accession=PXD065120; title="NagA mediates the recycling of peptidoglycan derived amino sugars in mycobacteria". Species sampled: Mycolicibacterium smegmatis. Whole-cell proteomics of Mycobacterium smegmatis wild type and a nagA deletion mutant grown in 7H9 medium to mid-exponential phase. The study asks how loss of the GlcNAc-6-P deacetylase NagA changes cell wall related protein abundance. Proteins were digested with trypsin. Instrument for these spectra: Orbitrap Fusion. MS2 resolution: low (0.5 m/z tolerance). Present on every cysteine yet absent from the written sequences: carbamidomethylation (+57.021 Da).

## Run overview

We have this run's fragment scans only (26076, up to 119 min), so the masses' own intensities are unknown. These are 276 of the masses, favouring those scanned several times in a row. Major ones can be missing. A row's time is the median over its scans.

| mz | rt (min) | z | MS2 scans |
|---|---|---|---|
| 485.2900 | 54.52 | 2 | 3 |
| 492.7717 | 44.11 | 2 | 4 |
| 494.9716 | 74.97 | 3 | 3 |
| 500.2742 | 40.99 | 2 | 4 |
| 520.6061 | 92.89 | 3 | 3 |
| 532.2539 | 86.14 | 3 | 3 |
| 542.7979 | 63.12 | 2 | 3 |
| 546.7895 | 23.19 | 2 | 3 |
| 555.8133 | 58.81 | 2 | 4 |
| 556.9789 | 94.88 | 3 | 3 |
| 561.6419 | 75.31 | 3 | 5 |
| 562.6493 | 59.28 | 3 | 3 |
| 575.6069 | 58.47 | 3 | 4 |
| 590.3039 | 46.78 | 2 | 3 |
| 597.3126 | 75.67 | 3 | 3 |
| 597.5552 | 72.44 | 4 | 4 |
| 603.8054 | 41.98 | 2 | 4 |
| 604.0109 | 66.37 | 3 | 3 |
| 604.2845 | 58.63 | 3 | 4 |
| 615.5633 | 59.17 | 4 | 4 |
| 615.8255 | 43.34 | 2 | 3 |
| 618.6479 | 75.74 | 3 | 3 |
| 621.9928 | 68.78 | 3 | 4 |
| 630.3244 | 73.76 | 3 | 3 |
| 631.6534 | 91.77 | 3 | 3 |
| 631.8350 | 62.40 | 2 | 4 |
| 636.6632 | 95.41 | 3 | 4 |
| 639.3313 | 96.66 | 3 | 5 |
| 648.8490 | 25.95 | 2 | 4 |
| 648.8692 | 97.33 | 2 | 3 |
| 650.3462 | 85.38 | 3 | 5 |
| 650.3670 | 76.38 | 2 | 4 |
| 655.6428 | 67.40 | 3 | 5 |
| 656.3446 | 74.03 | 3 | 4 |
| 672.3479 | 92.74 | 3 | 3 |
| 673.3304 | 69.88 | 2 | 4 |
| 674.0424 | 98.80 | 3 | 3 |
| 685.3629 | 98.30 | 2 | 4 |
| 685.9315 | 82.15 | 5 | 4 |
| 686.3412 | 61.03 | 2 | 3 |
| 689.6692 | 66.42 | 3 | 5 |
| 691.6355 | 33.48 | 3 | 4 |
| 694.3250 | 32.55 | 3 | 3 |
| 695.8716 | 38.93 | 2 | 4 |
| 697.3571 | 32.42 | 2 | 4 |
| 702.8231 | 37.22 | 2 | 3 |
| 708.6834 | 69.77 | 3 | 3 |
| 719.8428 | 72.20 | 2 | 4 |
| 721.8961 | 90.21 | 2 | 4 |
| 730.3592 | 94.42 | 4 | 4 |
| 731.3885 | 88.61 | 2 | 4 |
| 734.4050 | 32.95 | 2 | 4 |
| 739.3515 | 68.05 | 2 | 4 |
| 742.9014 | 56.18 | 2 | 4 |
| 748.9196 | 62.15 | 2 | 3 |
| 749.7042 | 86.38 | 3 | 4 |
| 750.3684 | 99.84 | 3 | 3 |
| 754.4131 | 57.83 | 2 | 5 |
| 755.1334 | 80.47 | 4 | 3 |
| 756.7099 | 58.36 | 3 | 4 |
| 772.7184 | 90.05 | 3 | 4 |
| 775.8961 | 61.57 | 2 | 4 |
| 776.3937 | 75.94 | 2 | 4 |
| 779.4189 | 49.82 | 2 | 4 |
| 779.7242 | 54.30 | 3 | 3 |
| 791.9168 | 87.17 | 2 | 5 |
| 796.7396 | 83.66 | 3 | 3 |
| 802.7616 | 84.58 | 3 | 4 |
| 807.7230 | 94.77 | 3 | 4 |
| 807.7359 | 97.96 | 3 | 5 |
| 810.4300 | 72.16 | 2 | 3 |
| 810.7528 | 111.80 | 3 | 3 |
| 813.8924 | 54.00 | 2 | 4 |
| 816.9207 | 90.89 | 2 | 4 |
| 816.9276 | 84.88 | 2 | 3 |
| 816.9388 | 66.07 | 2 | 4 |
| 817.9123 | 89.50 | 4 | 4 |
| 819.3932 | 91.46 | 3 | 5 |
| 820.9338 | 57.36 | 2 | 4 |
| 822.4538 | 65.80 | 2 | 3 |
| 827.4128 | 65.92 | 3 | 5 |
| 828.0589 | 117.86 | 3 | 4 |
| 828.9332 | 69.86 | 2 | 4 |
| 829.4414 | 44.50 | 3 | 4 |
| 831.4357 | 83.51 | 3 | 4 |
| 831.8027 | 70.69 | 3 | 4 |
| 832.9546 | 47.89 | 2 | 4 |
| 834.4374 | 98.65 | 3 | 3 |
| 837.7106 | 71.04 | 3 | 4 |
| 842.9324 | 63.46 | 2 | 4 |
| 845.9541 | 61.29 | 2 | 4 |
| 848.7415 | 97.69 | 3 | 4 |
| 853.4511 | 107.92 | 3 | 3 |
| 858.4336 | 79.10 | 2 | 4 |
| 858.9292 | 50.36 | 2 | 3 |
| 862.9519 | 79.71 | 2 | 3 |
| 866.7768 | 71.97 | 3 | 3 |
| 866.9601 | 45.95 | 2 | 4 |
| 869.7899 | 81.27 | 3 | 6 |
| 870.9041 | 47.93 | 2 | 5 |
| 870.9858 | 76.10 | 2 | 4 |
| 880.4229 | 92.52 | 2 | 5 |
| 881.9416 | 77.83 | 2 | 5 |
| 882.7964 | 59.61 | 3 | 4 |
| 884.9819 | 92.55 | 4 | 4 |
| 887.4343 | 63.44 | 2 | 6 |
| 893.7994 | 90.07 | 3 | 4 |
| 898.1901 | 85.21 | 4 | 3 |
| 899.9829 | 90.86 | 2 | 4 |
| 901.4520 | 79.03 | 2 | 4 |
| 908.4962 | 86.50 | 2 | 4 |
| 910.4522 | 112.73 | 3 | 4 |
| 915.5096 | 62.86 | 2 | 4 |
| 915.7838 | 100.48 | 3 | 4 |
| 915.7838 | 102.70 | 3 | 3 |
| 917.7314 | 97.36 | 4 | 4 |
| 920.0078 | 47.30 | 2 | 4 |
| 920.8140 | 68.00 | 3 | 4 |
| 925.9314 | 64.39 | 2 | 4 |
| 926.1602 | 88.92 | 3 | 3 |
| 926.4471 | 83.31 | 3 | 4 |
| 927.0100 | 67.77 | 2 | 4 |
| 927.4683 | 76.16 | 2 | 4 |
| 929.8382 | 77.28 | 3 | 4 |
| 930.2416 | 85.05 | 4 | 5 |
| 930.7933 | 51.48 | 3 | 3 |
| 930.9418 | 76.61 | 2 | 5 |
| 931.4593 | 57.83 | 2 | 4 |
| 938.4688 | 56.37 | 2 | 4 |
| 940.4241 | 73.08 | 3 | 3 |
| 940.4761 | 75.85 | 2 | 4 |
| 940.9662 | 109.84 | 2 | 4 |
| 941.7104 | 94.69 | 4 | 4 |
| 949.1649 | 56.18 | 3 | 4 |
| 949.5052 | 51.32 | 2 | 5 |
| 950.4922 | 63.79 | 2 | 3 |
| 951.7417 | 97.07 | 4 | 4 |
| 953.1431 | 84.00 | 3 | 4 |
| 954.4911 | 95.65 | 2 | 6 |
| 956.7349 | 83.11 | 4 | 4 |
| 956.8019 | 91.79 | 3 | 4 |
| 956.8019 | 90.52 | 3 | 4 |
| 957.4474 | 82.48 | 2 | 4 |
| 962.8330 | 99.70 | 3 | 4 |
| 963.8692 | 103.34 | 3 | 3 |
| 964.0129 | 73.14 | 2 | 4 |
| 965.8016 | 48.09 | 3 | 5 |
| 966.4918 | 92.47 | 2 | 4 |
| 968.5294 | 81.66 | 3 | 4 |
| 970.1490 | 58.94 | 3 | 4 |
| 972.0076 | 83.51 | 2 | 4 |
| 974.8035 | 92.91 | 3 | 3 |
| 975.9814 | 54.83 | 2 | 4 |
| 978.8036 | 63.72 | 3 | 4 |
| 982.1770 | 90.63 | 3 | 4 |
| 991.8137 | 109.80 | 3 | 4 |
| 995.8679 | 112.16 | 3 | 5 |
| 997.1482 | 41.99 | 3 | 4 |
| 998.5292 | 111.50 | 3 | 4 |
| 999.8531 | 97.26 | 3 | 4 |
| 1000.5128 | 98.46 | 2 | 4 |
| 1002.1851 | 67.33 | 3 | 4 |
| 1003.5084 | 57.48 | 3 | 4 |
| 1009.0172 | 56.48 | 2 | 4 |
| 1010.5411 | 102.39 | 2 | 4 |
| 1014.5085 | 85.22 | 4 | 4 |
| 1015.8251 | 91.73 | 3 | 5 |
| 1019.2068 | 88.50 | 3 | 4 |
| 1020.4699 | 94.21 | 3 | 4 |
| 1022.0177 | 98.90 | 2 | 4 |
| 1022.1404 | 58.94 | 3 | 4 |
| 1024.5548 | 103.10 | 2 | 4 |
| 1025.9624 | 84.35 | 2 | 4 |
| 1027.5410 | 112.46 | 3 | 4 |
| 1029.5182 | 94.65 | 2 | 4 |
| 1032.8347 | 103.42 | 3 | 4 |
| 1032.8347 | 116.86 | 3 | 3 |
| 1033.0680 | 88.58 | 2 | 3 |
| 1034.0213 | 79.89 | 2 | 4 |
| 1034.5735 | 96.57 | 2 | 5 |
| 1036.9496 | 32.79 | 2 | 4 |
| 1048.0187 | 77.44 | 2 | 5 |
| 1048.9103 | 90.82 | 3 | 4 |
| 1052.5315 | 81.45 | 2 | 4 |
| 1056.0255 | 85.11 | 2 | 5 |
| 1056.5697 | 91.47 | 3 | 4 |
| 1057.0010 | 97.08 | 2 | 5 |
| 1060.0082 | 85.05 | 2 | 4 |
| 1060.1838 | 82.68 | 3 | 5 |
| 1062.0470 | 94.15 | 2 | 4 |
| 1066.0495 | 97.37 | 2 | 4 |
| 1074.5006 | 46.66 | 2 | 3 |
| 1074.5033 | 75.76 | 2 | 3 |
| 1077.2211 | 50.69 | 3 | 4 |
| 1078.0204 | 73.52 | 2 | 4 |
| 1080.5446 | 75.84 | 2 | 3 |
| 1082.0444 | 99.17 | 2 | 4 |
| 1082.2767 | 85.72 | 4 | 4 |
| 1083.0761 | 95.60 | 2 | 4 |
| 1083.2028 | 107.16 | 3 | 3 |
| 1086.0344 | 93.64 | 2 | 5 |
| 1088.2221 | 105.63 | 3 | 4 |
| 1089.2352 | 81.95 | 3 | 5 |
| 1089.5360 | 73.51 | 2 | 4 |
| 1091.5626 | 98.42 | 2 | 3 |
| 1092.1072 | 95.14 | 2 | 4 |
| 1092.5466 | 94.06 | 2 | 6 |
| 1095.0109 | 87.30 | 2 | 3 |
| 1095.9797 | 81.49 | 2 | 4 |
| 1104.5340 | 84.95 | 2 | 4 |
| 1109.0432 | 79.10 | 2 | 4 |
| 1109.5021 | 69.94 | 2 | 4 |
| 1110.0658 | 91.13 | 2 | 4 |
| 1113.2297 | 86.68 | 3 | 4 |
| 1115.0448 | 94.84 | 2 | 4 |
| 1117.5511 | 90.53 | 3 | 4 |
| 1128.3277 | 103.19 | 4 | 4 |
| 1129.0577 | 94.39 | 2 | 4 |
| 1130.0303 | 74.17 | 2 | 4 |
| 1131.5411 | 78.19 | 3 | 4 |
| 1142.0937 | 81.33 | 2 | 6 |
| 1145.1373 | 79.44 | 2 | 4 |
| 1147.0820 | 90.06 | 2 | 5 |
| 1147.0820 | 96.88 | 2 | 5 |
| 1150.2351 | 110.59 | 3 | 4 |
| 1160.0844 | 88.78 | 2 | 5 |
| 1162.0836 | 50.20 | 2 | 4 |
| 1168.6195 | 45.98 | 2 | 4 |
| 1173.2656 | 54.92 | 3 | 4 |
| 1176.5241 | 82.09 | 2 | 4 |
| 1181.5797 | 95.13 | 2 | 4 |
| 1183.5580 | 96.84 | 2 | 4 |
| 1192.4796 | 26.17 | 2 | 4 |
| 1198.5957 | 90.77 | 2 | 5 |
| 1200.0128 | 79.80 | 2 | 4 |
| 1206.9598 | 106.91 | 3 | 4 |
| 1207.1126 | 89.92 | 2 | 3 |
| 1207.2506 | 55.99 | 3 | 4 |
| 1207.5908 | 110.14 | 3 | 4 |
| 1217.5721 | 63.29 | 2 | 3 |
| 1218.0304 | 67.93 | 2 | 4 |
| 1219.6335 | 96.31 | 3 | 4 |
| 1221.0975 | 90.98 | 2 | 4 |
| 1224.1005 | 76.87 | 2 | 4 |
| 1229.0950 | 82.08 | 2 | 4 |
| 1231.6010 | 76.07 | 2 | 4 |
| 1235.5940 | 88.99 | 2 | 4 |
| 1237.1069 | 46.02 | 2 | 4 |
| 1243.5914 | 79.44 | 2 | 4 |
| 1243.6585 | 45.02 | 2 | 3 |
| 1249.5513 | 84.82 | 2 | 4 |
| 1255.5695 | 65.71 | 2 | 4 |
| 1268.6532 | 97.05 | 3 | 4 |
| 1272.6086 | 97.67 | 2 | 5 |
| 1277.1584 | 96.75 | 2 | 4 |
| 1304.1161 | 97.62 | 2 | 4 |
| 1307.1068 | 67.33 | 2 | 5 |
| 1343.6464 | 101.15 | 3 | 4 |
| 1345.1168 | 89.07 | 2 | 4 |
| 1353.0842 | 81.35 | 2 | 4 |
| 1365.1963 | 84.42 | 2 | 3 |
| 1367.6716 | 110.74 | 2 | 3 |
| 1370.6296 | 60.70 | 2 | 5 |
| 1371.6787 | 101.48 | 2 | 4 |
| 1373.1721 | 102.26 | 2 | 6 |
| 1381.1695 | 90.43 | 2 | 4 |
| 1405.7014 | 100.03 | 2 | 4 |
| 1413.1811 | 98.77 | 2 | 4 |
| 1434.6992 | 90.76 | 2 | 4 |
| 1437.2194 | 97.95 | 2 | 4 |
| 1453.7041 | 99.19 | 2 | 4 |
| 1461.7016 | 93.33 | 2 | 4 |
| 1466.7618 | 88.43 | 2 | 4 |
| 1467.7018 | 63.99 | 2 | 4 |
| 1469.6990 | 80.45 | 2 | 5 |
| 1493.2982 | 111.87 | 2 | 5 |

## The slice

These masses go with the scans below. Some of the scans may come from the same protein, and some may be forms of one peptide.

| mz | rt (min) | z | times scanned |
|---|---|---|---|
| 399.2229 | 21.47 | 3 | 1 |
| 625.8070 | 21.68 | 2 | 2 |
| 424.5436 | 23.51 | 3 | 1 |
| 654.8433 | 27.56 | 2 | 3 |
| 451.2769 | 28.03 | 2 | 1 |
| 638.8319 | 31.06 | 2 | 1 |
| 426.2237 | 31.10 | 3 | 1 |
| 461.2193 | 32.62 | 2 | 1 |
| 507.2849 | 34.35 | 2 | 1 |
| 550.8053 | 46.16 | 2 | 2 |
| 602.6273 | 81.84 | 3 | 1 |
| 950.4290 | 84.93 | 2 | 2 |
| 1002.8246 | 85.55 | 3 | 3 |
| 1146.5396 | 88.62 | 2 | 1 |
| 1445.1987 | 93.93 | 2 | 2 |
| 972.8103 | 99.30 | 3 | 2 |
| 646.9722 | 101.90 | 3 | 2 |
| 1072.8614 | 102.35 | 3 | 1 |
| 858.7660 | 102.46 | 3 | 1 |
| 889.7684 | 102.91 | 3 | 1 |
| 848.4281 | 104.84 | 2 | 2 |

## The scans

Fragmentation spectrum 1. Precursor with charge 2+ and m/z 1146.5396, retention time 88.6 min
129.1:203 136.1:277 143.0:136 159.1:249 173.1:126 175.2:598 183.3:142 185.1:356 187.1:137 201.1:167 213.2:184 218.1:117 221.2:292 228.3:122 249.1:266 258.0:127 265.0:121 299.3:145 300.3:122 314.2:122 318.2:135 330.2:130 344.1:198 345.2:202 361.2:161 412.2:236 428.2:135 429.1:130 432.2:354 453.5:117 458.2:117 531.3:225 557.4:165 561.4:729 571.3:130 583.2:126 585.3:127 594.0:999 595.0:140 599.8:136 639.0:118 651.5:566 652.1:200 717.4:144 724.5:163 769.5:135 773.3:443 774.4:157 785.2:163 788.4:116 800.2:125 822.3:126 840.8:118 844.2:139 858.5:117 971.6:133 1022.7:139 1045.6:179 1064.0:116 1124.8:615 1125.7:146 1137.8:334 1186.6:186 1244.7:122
Matched peaks: [(136.1, "imm. Y"), (159.1, "imm. W"), (175.2, "y1"), (221.2, "a2"), (249.1, "b2"), (361.2, "y2"), (412.2, "b3"), (561.4, "y4"), (594.0, "y9++"), (651.5, "y10++"), (773.3, "y6"), (774.4, "y6 13C"), (858.5, "b7-H2O"), (1022.7, "y16++"), (1137.8, "p-H2O++"), (1186.6, "y9")]
Best match: TFYYTTVDDAWRPDTVWR, 0.90
Source protein: Protease 2 (MSMEG_5839, A0R4H9)

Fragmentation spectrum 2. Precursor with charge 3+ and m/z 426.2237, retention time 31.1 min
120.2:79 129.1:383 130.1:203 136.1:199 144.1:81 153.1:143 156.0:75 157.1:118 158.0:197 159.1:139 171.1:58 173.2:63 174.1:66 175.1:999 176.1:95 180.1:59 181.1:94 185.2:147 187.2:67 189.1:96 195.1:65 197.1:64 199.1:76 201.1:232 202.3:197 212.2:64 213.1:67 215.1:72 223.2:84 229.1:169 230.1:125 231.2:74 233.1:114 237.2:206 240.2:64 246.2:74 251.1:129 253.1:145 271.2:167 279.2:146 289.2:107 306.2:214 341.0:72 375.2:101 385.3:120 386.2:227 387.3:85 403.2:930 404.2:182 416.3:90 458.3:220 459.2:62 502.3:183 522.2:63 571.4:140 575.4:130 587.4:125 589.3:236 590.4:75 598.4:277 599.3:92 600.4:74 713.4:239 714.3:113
Matched peaks: [(175.1, "y1"), (180.1, "b3++"), (212.2, "b2-H2O"), (213.1, "b2-NH3"), (289.2, "y2-NH3"), (306.2, "y2"), (385.3, "y3-H2O"), (386.2, "y3-NH3"), (387.3, "y3-NH3 13C"), (403.2, "y3"), (404.2, "y3 13C"), (502.3, "y4"), (575.4, "b5"), (589.3, "y5"), (590.4, "y5 13C")]
Best match: TKETDLSVPMR, 0.99
Source protein: Protease 2 (MSMEG_5839, A0R4H9)

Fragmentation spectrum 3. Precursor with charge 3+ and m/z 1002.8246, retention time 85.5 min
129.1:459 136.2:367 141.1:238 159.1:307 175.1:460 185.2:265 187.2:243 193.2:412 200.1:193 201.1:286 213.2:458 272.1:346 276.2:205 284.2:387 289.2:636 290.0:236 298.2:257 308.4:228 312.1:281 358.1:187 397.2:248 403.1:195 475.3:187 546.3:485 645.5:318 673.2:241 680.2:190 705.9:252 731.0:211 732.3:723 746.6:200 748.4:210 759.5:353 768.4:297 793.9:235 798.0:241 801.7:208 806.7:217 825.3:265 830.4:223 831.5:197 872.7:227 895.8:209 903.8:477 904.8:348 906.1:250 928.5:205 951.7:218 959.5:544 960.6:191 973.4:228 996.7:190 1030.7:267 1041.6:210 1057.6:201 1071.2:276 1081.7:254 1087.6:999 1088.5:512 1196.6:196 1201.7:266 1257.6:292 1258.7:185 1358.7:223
Matched peaks: [(136.2, "imm. Y"), (159.1, "imm. W"), (175.1, "y1"), (272.1, "y2-NH3"), (276.2, "b2"), (289.2, "y2"), (475.3, "y4"), (546.3, "y5"), (680.2, "y14++"), (732.3, "y6"), (759.5, "b22+++ or b13-H2O++"), (768.4, "b13++"), (825.3, "b14++"), (903.8, "b16++"), (928.5, "b8"), (951.7, "b17-H2O++"), (959.5, "y9"), (1041.6, "b9"), (1081.7, "b21++"), (1087.6, "y11"), (1088.5, "y11 13C"), (1257.6, "y13"), (1258.7, "y13 13C"), (1358.7, "y14")]
Best match: FKDLHTGELYDDTITGIGAGGIWAADNR, 0.99
Source protein: Protease 2 (MSMEG_5839, A0R4H9)

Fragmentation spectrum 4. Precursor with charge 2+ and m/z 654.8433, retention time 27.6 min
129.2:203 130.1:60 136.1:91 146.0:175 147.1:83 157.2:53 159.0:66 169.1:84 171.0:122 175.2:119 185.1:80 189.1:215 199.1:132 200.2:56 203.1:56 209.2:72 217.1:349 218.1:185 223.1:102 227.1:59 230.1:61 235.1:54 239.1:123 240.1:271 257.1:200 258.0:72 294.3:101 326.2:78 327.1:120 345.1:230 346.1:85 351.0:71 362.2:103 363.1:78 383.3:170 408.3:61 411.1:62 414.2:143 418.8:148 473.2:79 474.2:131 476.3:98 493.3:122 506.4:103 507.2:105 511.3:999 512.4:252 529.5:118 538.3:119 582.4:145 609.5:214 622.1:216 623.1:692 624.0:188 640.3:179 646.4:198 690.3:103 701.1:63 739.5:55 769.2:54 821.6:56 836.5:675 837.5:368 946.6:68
Matched peaks: [(189.1, "a2"), (199.1, "b2-H2O"), (217.1, "b2"), (218.1, "y2"), (327.1, "b3-H2O"), (345.1, "b3"), (414.2, "y4"), (418.8, "y8++"), (473.2, "b4"), (493.3, "y5-H2O"), (511.3, "y5"), (512.4, "y5 13C"), (640.3, "y6"), (739.5, "y7"), (836.5, "y8"), (837.5, "y8 13C"), (946.6, "y9-H2O")]
Best match: SEQQPVEPPVAK, 0.99
Source protein: Protease 2 (MSMEG_5839, A0R4H9)

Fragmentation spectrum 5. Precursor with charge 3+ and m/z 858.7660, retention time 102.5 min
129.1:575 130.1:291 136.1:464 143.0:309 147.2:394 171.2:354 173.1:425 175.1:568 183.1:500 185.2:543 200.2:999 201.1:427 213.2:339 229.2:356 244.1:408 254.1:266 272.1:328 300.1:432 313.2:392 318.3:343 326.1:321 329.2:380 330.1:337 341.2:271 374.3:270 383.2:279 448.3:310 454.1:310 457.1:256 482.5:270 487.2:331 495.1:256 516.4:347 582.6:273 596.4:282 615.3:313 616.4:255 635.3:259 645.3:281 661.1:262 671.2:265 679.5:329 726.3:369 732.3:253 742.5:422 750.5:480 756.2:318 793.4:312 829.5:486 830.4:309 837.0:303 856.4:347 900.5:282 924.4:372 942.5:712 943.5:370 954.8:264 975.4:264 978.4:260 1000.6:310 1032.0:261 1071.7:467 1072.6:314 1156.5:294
Matched peaks: [(129.1, "y1-H2O"), (147.2, "y1"), (200.2, "b2"), (244.1, "y2"), (329.2, "b3"), (596.4, "b11++"), (732.3, "y6"), (829.5, "y7"), (830.4, "y7 13C"), (1000.6, "y9"), (1071.7, "y10"), (1072.6, "y10 13C")]
Best match: AQEITFASELTAAGLAGNPNWSTPK, 0.99
Source protein: Protease 2 (MSMEG_5839, A0R4H9)

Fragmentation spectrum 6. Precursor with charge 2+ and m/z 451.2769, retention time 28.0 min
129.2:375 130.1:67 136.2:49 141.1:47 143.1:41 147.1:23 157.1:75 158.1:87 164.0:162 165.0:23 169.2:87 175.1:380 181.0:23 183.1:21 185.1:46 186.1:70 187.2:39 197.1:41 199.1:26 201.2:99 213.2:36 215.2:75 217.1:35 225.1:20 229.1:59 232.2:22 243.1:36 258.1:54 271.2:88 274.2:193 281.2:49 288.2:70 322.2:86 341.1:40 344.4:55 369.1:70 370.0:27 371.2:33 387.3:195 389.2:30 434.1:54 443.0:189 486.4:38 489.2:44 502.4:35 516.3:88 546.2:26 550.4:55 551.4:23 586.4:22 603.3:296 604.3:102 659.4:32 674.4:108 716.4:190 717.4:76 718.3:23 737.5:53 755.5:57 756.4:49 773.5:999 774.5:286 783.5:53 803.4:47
Matched peaks: [(157.1, "y1-H2O"), (158.1, "a2 or y1-NH3"), (169.2, "b2-NH3"), (175.1, "y1"), (186.1, "b2"), (271.2, "a3 or y2-NH3"), (281.2, "b3-H2O"), (288.2, "y2"), (387.3, "y3"), (516.3, "y4"), (603.3, "y5"), (604.3, "y5 13C"), (716.4, "y6"), (717.4, "y6 13C"), (755.5, "y7-H2O"), (773.5, "y7"), (774.5, "y7 13C")]
Best match: KGLSEVLR, 0.99
Source protein: Thiamine pyrophosphate enzyme-like TPP-binding protein (MSMEI_4527, I7GCM1)

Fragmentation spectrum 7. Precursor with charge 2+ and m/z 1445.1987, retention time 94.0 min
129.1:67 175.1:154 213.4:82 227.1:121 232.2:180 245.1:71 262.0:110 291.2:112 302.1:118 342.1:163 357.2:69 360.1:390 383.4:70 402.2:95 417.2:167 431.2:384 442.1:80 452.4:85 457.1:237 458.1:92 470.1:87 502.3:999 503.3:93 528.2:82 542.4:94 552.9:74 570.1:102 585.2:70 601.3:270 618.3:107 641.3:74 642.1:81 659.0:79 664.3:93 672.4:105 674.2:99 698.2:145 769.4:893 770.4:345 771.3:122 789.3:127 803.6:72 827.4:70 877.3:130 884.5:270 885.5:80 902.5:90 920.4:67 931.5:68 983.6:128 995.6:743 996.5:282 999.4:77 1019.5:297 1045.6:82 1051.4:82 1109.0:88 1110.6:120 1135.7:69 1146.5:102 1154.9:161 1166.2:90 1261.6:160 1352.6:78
Matched peaks: [(175.1, "y1"), (245.1, "y2-NH3"), (262.0, "y2"), (302.1, "b3"), (357.2, "y3-H2O"), (383.4, "b4-H2O"), (664.3, "y6"), (674.2, "b7"), (769.4, "y14++"), (789.3, "b8"), (827.4, "y7"), (884.5, "b9-H2O"), (885.5, "b9-H2O 13C"), (902.5, "b9"), (983.6, "b10-H2O"), (995.6, "y9"), (996.5, "y9 13C"), (1110.6, "y10"), (1166.2, "y21++"), (1352.6, "b13")]
Best match: TAEVSADDIVVHDAQIDDPAYAFALSR, 0.99
Source protein: Thiamine pyrophosphate enzyme-like TPP-binding protein (MSMEI_4527, I7GCM1)

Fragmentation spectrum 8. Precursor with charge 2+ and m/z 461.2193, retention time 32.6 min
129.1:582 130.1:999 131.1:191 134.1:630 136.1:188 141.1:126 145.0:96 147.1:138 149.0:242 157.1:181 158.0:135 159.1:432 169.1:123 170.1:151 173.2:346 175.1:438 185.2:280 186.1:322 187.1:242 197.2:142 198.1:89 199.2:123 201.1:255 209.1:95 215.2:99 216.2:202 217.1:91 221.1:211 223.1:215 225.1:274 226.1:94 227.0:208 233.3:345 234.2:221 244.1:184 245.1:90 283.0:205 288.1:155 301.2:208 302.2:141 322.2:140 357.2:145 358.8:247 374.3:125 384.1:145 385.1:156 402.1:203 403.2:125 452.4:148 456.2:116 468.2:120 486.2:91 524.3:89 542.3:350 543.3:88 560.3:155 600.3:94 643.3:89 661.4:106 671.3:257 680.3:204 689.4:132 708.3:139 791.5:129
Matched peaks: [(134.1, "y1"), (159.1, "imm. W"), (169.1, "b2-NH3"), (186.1, "b2"), (233.3, "y2"), (301.2, "b3"), (385.1, "b4-NH3"), (402.1, "b4"), (452.4, "p-H2O++"), (671.3, "b6-H2O"), (689.4, "b6")]
Best match: GKDTWTVD, 0.95
Source protein: Thiamine pyrophosphate enzyme-like TPP-binding protein (MSMEI_4527, I7GCM1)

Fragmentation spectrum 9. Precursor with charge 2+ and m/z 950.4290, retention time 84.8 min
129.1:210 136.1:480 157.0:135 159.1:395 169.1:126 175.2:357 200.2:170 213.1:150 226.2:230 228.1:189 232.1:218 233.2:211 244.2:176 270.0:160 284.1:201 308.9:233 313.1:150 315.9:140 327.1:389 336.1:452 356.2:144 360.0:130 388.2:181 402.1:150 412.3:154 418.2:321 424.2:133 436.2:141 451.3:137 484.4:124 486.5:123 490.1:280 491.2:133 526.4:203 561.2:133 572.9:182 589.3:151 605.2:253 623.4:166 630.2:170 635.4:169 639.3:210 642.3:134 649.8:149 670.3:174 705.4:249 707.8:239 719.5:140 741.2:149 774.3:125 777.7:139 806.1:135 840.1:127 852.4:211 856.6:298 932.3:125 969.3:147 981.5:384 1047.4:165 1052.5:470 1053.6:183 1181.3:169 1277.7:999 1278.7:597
Matched peaks: [(157.0, "y1-H2O"), (159.1, "imm. W"), (175.2, "y1"), (232.1, "y2"), (336.1, "b3"), (418.2, "y3"), (490.1, "b5-H2O"), (605.2, "b6-H2O"), (623.4, "b6"), (639.3, "y11++"), (705.4, "y6"), (852.4, "y7"), (981.5, "y8"), (1052.5, "y9"), (1053.6, "y9 13C"), (1277.7, "y11"), (1278.7, "y11 13C")]
Best match: YGDATDPQAEFTSVWGR, 0.99
Source protein: Protease 2 (MSMEG_5839, A0R4H9)

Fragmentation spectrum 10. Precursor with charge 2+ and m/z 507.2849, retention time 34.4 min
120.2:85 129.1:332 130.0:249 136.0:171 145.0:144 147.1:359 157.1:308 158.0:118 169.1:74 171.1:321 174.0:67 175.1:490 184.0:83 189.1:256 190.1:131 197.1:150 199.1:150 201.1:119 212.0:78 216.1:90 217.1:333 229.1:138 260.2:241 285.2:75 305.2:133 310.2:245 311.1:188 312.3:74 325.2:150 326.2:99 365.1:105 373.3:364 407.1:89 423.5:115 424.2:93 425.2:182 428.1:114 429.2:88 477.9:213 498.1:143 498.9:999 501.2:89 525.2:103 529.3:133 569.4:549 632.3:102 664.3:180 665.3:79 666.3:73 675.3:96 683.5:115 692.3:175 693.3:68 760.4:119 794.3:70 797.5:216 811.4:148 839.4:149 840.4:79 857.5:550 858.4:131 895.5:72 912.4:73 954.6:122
Matched peaks: [(129.1, "y1-H2O"), (147.1, "y1"), (189.1, "a2"), (199.1, "b2-H2O"), (217.1, "b2"), (260.2, "y2"), (285.2, "y5++"), (373.3, "y3"), (428.1, "b4-NH3"), (498.1, "p-H2O++"), (525.2, "b5-NH3"), (569.4, "y5"), (683.5, "y6"), (797.5, "y7"), (895.5, "y8-NH3"), (912.4, "y8")]
Best match: TDNNPVLLK, 0.99
Source protein: Protease 2 (MSMEG_5839, A0R4H9)

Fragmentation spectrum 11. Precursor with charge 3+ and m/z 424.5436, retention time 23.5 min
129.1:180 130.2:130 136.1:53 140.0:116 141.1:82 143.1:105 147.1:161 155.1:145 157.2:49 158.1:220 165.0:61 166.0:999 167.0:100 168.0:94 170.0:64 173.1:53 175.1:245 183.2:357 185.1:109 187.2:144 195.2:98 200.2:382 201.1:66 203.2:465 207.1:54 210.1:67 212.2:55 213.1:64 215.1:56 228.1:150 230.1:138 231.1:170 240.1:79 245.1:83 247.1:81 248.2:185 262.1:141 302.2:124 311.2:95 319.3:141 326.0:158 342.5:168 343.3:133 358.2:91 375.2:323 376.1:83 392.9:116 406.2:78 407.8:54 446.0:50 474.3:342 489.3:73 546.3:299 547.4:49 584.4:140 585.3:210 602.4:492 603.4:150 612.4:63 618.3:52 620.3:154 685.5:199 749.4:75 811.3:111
Matched peaks: [(157.2, "y1-H2O"), (158.1, "y1-NH3"), (175.1, "y1"), (203.2, "a2"), (213.1, "b2-H2O"), (215.1, "y2-NH3"), (231.1, "b2"), (302.2, "y3-NH3"), (319.3, "y3"), (406.2, "y9++"), (489.3, "y5"), (546.3, "y6"), (547.4, "y6 13C"), (811.3, "y9")]
Best match: TEMVAGHGGLSGR, 0.99
Source protein: Protease 2 (MSMEG_5839, A0R4H9)

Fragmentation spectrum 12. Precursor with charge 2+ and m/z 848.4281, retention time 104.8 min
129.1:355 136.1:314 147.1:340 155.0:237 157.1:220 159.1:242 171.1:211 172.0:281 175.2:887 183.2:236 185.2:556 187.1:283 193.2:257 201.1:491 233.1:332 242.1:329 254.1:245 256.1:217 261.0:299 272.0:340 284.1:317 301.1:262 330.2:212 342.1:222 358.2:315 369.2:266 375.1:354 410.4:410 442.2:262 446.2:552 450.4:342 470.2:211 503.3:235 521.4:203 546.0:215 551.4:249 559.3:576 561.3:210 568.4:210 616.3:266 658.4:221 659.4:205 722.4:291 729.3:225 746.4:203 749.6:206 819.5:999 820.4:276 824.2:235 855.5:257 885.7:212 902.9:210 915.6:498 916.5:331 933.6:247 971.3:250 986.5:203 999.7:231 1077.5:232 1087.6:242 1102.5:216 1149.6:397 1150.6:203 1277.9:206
Matched peaks: [(136.1, "imm. Y"), (157.1, "y1-H2O"), (159.1, "imm. W"), (175.2, "y1"), (183.2, "b2-H2O"), (201.1, "b2"), (254.1, "b3-H2O"), (272.0, "b3"), (503.3, "y5"), (616.3, "y6"), (729.3, "y7"), (915.6, "y8"), (916.5, "y8 13C"), (986.5, "y9"), (1149.6, "y10"), (1150.6, "y10 13C")]
Best match: EAAFQYAWLLAAADR, 0.99
Source protein: Protease 2 (MSMEG_5839, A0R4H9)

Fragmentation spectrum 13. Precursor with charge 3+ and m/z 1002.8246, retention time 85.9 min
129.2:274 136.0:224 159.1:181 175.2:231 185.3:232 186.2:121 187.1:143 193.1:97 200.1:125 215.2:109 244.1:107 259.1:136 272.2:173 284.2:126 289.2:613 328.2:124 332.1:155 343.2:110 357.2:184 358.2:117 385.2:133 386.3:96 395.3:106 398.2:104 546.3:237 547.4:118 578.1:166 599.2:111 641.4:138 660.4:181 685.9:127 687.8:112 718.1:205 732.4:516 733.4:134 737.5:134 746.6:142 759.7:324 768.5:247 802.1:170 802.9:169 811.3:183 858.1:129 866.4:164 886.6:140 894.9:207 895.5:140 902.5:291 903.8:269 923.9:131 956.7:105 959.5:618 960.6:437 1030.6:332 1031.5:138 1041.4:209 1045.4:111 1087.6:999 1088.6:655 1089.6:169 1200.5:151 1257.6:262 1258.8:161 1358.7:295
The same precursor as scan 3 and at about the same time. Shared peaks include that scan's y1, y2, y5, y6, y9, y11, y13 and y14.
Matched peaks: [(136.0, "imm. Y"), (159.1, "imm. W"), (175.2, "y1"), (259.1, "b2-NH3"), (272.2, "y2-NH3"), (289.2, "y2"), (546.3, "y5"), (641.4, "b5"), (660.4, "b11++"), (718.1, "b12++"), (732.4, "y6"), (733.4, "y6 13C"), (768.5, "b13++"), (866.4, "b15-H2O++"), (902.5, "y8"), (903.8, "b16++"), (959.5, "y9"), (1030.6, "y10"), (1031.5, "y10 13C"), (1041.4, "b9"), (1087.6, "y11"), (1088.6, "y11 13C"), (1200.5, "y12"), (1257.6, "y13"), (1258.8, "y13 13C"), (1358.7, "y14")]
Best match: FKDLHTGELYDDTITGIGAGGIWAADNR, 0.99
Source protein: Protease 2 (MSMEG_5839, A0R4H9)

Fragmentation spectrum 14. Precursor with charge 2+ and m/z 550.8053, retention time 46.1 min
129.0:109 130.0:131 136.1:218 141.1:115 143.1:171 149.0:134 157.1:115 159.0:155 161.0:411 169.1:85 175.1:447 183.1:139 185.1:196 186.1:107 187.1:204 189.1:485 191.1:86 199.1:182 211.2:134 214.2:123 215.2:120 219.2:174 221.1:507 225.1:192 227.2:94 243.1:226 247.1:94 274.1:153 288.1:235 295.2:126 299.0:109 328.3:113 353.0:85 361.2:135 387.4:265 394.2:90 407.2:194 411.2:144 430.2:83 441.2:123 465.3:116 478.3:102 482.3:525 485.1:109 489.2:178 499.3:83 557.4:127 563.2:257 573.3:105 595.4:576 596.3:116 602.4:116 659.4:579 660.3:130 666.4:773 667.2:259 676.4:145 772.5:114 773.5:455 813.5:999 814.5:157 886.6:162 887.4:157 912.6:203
Matched peaks: [(157.1, "y1-H2O"), (161.0, "a2"), (175.1, "y1"), (189.1, "b2"), (274.1, "y2"), (288.1, "b3"), (394.2, "y3-NH3"), (407.2, "a4 or y7++"), (411.2, "y3"), (465.3, "y4-NH3"), (482.3, "y4"), (595.4, "y5"), (596.3, "y5 13C"), (666.4, "y6"), (667.2, "y6 13C"), (813.5, "y7"), (814.5, "y7 13C"), (912.6, "y8")]
Best match: GMVFAIAHVR, 0.99
Source protein: Protease 2 (MSMEG_5839, A0R4H9)

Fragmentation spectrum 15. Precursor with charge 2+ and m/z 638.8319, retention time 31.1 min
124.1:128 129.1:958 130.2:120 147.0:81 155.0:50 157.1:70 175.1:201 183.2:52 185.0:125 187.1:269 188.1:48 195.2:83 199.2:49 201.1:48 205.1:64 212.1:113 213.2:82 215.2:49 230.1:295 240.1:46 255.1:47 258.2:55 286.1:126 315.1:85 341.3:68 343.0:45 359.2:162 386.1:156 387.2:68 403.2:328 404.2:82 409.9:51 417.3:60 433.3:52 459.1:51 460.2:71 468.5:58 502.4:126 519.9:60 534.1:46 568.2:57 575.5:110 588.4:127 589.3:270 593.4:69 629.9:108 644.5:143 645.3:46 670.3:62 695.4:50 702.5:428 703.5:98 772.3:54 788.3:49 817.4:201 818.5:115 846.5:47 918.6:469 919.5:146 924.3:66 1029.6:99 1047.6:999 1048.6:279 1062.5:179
The same neutral mass as scan 2, at another charge and at about the same time. The peaks in common include scan 2's b5, y1, y3, y4 and y5.
Matched peaks: [(157.1, "y1-H2O"), (175.1, "y1"), (212.1, "b2-H2O"), (230.1, "b2"), (341.3, "b3-H2O"), (359.2, "b3"), (386.1, "y3-NH3"), (403.2, "y3"), (404.2, "y3 13C"), (460.2, "b4"), (502.4, "y4"), (575.5, "b5"), (588.4, "y10++"), (589.3, "y5"), (629.9, "p-H2O++"), (670.3, "b6-H2O"), (702.5, "y6"), (703.5, "y6 13C"), (817.4, "y7"), (818.5, "y7 13C"), (846.5, "a8"), (918.6, "y8"), (919.5, "y8 13C"), (1029.6, "y9-H2O"), (1047.6, "y9"), (1048.6, "y9 13C")]
Best match: TKETDLSVPMR, 0.99
Source protein: Protease 2 (MSMEG_5839, A0R4H9)

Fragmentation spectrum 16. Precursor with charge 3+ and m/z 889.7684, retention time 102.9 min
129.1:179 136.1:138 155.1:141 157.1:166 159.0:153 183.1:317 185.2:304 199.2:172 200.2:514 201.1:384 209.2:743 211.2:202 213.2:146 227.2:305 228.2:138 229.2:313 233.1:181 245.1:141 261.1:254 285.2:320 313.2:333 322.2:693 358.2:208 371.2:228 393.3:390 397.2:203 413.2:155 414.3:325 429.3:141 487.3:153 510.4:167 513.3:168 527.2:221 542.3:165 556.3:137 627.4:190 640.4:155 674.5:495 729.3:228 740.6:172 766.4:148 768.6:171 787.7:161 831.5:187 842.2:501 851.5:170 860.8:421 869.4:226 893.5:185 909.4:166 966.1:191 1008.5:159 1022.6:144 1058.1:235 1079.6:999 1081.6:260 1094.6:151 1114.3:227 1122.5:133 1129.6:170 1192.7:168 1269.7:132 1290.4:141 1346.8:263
Matched peaks: [(129.1, "b2"), (200.2, "b3"), (285.2, "y2-H2O"), (313.2, "b4"), (393.3, "b8++"), (487.3, "y4"), (513.3, "a6"), (740.6, "y13++"), (893.5, "y8"), (1008.5, "y9"), (1122.5, "y10"), (1269.7, "y11")]
Best match: GAALVEIMQDCPIFNDGSFDALRK, 0.90
Source protein: Thiamine pyrophosphate enzyme-like TPP-binding protein (MSMEI_4527, I7GCM1)

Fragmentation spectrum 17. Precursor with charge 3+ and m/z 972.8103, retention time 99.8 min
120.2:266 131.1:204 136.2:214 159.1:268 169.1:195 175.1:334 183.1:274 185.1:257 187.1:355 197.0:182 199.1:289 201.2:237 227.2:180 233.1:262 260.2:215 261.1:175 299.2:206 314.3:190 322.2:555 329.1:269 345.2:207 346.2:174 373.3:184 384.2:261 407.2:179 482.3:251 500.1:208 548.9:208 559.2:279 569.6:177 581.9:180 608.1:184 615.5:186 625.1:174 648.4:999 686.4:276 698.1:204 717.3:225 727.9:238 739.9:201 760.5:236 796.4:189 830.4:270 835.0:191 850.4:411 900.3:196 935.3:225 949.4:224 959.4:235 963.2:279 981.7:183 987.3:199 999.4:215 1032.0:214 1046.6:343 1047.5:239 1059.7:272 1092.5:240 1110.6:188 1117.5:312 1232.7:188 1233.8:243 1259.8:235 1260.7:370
Matched peaks: [(175.1, "y1"), (233.1, "a2"), (322.2, "y2"), (648.4, "y5"), (686.4, "b12++"), (727.9, "b13-H2O++"), (850.4, "y7"), (949.4, "y8"), (1046.6, "y9"), (1047.5, "y9 13C"), (1092.5, "b10-H2O"), (1110.6, "b10"), (1117.5, "y10"), (1232.7, "y11")]
Best match: FLILHNDGAENFTLVDAPVSDPNDFR, 0.99
Source protein: Protease 2 (MSMEG_5839, A0R4H9)

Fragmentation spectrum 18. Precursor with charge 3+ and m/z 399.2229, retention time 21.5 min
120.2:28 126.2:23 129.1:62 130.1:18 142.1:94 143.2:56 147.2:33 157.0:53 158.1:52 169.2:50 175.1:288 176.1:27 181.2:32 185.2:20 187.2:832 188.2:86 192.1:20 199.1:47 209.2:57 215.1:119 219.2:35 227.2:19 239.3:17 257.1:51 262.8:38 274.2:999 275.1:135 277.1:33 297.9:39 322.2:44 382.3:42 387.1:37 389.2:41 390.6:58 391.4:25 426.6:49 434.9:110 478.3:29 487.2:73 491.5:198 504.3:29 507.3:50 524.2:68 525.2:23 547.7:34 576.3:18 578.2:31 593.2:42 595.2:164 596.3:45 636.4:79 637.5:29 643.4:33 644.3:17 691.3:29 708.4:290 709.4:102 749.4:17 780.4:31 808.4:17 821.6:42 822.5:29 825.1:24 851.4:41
Matched peaks: [(175.1, "y1"), (187.2, "a2"), (215.1, "b2"), (274.2, "y2"), (389.2, "y3"), (434.9, "y7++"), (491.5, "y8++"), (504.3, "y4")]
Best match: TLIAHRDDVR, 0.99
Source protein: Protease 2 (MSMEG_5839, A0R4H9)

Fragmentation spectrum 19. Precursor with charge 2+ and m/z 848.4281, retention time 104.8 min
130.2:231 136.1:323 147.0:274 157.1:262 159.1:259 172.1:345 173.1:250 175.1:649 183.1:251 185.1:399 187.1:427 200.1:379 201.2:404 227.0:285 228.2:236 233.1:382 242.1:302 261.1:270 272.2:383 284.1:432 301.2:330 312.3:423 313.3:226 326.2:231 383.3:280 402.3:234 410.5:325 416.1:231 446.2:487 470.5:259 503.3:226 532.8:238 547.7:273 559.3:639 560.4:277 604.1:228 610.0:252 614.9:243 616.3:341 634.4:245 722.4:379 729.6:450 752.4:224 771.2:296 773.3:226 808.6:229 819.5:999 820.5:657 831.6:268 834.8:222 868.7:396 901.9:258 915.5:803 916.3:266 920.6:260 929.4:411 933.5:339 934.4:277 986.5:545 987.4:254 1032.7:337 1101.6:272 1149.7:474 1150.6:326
The same precursor as scan 12 and at about the same time. Shared peaks include that scan's b3, y1, y5, y6, y7, y8, y9 and y10.
Matched peaks: [(136.1, "imm. Y"), (157.1, "y1-H2O"), (159.1, "imm. W"), (175.1, "y1"), (183.1, "b2-H2O"), (201.2, "b2"), (272.2, "b3"), (503.3, "y5"), (616.3, "y6"), (729.6, "y7"), (915.5, "y8"), (916.3, "y8 13C"), (986.5, "y9"), (987.4, "y9 13C"), (1149.7, "y10"), (1150.6, "y10 13C")]
Best match: EAAFQYAWLLAAADR, 0.99
Source protein: Protease 2 (MSMEG_5839, A0R4H9)

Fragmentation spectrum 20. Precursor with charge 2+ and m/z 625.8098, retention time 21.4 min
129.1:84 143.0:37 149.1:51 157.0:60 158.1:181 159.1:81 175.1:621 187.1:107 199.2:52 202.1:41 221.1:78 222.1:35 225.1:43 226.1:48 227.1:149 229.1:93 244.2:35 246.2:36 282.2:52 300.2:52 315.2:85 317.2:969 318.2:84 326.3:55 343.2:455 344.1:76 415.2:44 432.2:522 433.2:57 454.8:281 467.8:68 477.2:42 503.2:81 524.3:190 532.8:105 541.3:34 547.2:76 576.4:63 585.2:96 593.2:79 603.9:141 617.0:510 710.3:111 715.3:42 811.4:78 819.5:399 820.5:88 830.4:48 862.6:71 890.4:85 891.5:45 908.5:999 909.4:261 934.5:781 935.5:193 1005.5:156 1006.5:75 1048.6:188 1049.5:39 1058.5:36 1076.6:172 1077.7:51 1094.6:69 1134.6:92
Matched peaks: [(157.0, "y1-H2O"), (158.1, "y1-NH3"), (175.1, "y1"), (187.1, "b2"), (229.1, "y2-NH3"), (246.2, "y2"), (300.2, "y3-NH3"), (315.2, "a3"), (317.2, "y3"), (326.3, "b3-NH3"), (343.2, "b3"), (415.2, "y4-NH3"), (432.2, "y4"), (433.2, "y4 13C"), (454.8, "y8++"), (503.2, "b9++"), (524.3, "b5-NH3"), (532.8, "y9++"), (541.3, "b5"), (547.2, "y5"), (576.4, "y10++"), (617.0, "p-H2O++"), (710.3, "y6"), (811.4, "y7"), (819.5, "b7"), (820.5, "b7 13C"), (890.4, "y8-H2O"), (908.5, "y8"), (909.4, "y8 13C"), (934.5, "b8"), (935.5, "b8 13C"), (1005.5, "b9"), (1006.5, "b9 13C"), (1048.6, "a10"), (1058.5, "b10-H2O"), (1076.6, "b10"), (1077.7, "b10 13C"), (1134.6, "y10-NH3")]
Best match: VSRPTYDDAAR, 0.99
Source protein: Thiamine pyrophosphate enzyme-like TPP-binding protein (MSMEI_4527, I7GCM1)

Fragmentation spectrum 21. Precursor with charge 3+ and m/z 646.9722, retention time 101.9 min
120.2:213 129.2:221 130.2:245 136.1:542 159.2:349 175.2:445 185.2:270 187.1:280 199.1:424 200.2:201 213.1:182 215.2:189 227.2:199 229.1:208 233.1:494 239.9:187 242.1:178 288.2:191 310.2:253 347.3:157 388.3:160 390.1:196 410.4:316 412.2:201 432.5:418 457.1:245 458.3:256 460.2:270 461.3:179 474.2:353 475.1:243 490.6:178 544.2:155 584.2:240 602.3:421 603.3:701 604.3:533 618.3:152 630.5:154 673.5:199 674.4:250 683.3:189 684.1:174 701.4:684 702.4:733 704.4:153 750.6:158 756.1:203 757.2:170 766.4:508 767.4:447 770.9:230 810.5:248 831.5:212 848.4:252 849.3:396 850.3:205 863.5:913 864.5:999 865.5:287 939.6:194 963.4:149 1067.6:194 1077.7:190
Matched peaks: [(120.2, "imm. F"), (136.1, "imm. Y"), (159.2, "imm. W"), (175.2, "y1"), (288.2, "y2"), (412.2, "b3-H2O"), (432.5, "y6++"), (474.2, "y3"), (584.2, "b5-H2O"), (602.3, "b5"), (603.3, "y4"), (683.3, "b6-H2O"), (701.4, "b6"), (766.4, "y5"), (848.4, "b7"), (863.5, "y6")]
Best match: EYHGDVFIDPYEWLR, 0.99
Source protein: Protease 2 (MSMEG_5839, A0R4H9)

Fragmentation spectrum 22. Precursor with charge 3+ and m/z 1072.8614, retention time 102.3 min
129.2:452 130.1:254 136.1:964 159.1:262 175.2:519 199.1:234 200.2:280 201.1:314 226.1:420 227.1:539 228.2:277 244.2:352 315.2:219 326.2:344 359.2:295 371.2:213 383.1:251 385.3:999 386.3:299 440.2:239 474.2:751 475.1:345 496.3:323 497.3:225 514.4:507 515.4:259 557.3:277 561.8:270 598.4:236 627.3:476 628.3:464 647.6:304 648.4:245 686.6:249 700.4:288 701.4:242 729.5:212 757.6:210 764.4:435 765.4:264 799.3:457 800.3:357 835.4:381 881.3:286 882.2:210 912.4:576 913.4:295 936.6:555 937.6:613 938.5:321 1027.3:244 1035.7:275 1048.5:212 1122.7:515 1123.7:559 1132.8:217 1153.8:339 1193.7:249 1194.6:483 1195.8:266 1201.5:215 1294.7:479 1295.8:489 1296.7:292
Matched peaks: [(136.1, "imm. Y"), (175.2, "y1"), (226.1, "b2-H2O"), (227.1, "b2-NH3"), (244.2, "b2"), (359.2, "b3"), (385.3, "y3"), (386.3, "y3 13C"), (474.2, "b4"), (514.4, "y4"), (561.8, "y10++"), (627.3, "y5"), (700.4, "b6"), (729.5, "y13++"), (764.4, "y6"), (765.4, "y6 13C"), (799.3, "b7"), (835.4, "y7"), (912.4, "b8"), (913.4, "b8 13C"), (936.6, "y8"), (1035.7, "y9"), (1122.7, "y10"), (1193.7, "y11"), (1294.7, "y12"), (1295.8, "b24++")]
Best match: DKDDPEVIGYLEAENAYTASVTAHLEPLR, 0.99
Source protein: Protease 2 (MSMEG_5839, A0R4H9)

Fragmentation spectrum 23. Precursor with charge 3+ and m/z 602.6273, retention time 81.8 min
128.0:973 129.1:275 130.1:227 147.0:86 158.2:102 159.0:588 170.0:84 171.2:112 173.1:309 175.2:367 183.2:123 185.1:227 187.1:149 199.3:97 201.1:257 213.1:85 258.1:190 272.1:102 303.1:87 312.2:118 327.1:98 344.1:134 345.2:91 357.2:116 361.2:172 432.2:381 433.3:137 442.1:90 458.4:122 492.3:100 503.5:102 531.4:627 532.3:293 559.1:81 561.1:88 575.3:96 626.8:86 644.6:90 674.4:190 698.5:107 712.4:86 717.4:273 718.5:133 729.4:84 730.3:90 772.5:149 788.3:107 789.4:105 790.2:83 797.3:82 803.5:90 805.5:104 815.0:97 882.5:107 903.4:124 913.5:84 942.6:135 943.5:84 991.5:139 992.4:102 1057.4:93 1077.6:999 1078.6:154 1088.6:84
Matched peaks: [(173.1, "a2"), (175.2, "y1"), (183.2, "b2-H2O"), (201.1, "b2"), (312.2, "b3-H2O"), (458.4, "b4"), (492.3, "y4"), (803.5, "y13++")]
Best match: LSEQNLDHMVM[Oxidation]GIFR, 0.55; or LSEQNLDHM[Oxidation]VMGIFR, 0.30
Source protein: Thiamine pyrophosphate enzyme-like TPP-binding protein (MSMEI_4527, I7GCM1)

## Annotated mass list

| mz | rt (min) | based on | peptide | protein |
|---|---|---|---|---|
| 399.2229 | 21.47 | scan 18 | TLIAHRDDVR | Protease 2 (A0R4H9) |
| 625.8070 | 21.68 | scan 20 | VSRPTYDDAAR | Thiamine pyrophosphate enzyme-like TPP-binding protein (I7GCM1) |
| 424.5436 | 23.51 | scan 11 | TEMVAGHGGLSGR | Protease 2 (A0R4H9) |
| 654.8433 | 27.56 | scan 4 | SEQQPVEPPVAK | Protease 2 (A0R4H9) |
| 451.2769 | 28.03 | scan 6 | KGLSEVLR | Thiamine pyrophosphate enzyme-like TPP-binding protein (I7GCM1) |
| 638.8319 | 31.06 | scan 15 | TKETDLSVPMR | Protease 2 (A0R4H9) |
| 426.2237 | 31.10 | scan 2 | TKETDLSVPMR | Protease 2 (A0R4H9) |
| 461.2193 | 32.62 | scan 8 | GKDTWTVD | Thiamine pyrophosphate enzyme-like TPP-binding protein (I7GCM1) |
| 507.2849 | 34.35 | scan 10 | TDNNPVLLK | Protease 2 (A0R4H9) |
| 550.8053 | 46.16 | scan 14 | GMVFAIAHVR | Protease 2 (A0R4H9) |
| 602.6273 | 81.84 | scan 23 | LSEQNLDHMVM[Oxidation]GIFR (site uncertain) | Thiamine pyrophosphate enzyme-like TPP-binding protein (I7GCM1) |
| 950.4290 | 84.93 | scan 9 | YGDATDPQAEFTSVWGR | Protease 2 (A0R4H9) |
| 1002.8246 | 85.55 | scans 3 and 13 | FKDLHTGELYDDTITGIGAGGIWAADNR | Protease 2 (A0R4H9) |
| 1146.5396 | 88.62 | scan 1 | TFYYTTVDDAWRPDTVWR | Protease 2 (A0R4H9) |
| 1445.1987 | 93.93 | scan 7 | TAEVSADDIVVHDAQIDDPAYAFALSR | Thiamine pyrophosphate enzyme-like TPP-binding protein (I7GCM1) |
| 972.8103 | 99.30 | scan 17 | FLILHNDGAENFTLVDAPVSDPNDFR | Protease 2 (A0R4H9) |
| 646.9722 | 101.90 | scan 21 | EYHGDVFIDPYEWLR | Protease 2 (A0R4H9) |
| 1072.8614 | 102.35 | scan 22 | DKDDPEVIGYLEAENAYTASVTAHLEPLR | Protease 2 (A0R4H9) |
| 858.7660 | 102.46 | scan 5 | AQEITFASELTAAGLAGNPNWSTPK | Protease 2 (A0R4H9) |
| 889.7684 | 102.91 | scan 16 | GAALVEIMQDCPIFNDGSFDALRK | Thiamine pyrophosphate enzyme-like TPP-binding protein (I7GCM1) |
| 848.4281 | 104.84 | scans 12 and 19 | EAAFQYAWLLAAADR | Protease 2 (A0R4H9) |

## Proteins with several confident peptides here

- Scans 1, 2, 3, 4, 5, 9, 10, 11, 12, 13, 14, 15, 17, 18, 19, 21 and 22: 14 peptides of Protease 2 (MSMEG_5839, A0R4H9). These scans cover residues 2-13, 20-63, 74-84, 174-219, 266-282, 301-336, 373-397, 496-505, 660-681 and 687-701 of its 718 residues.
- Scans 6, 7, 8, 16, 20 and 23: 6 peptides of Thiamine pyrophosphate enzyme-like TPP-binding protein (MSMEI_4527, I7GCM1). These scans cover residues 202-209, 216-239, 277-318, 320-330 and 353-360 of its 360 residues.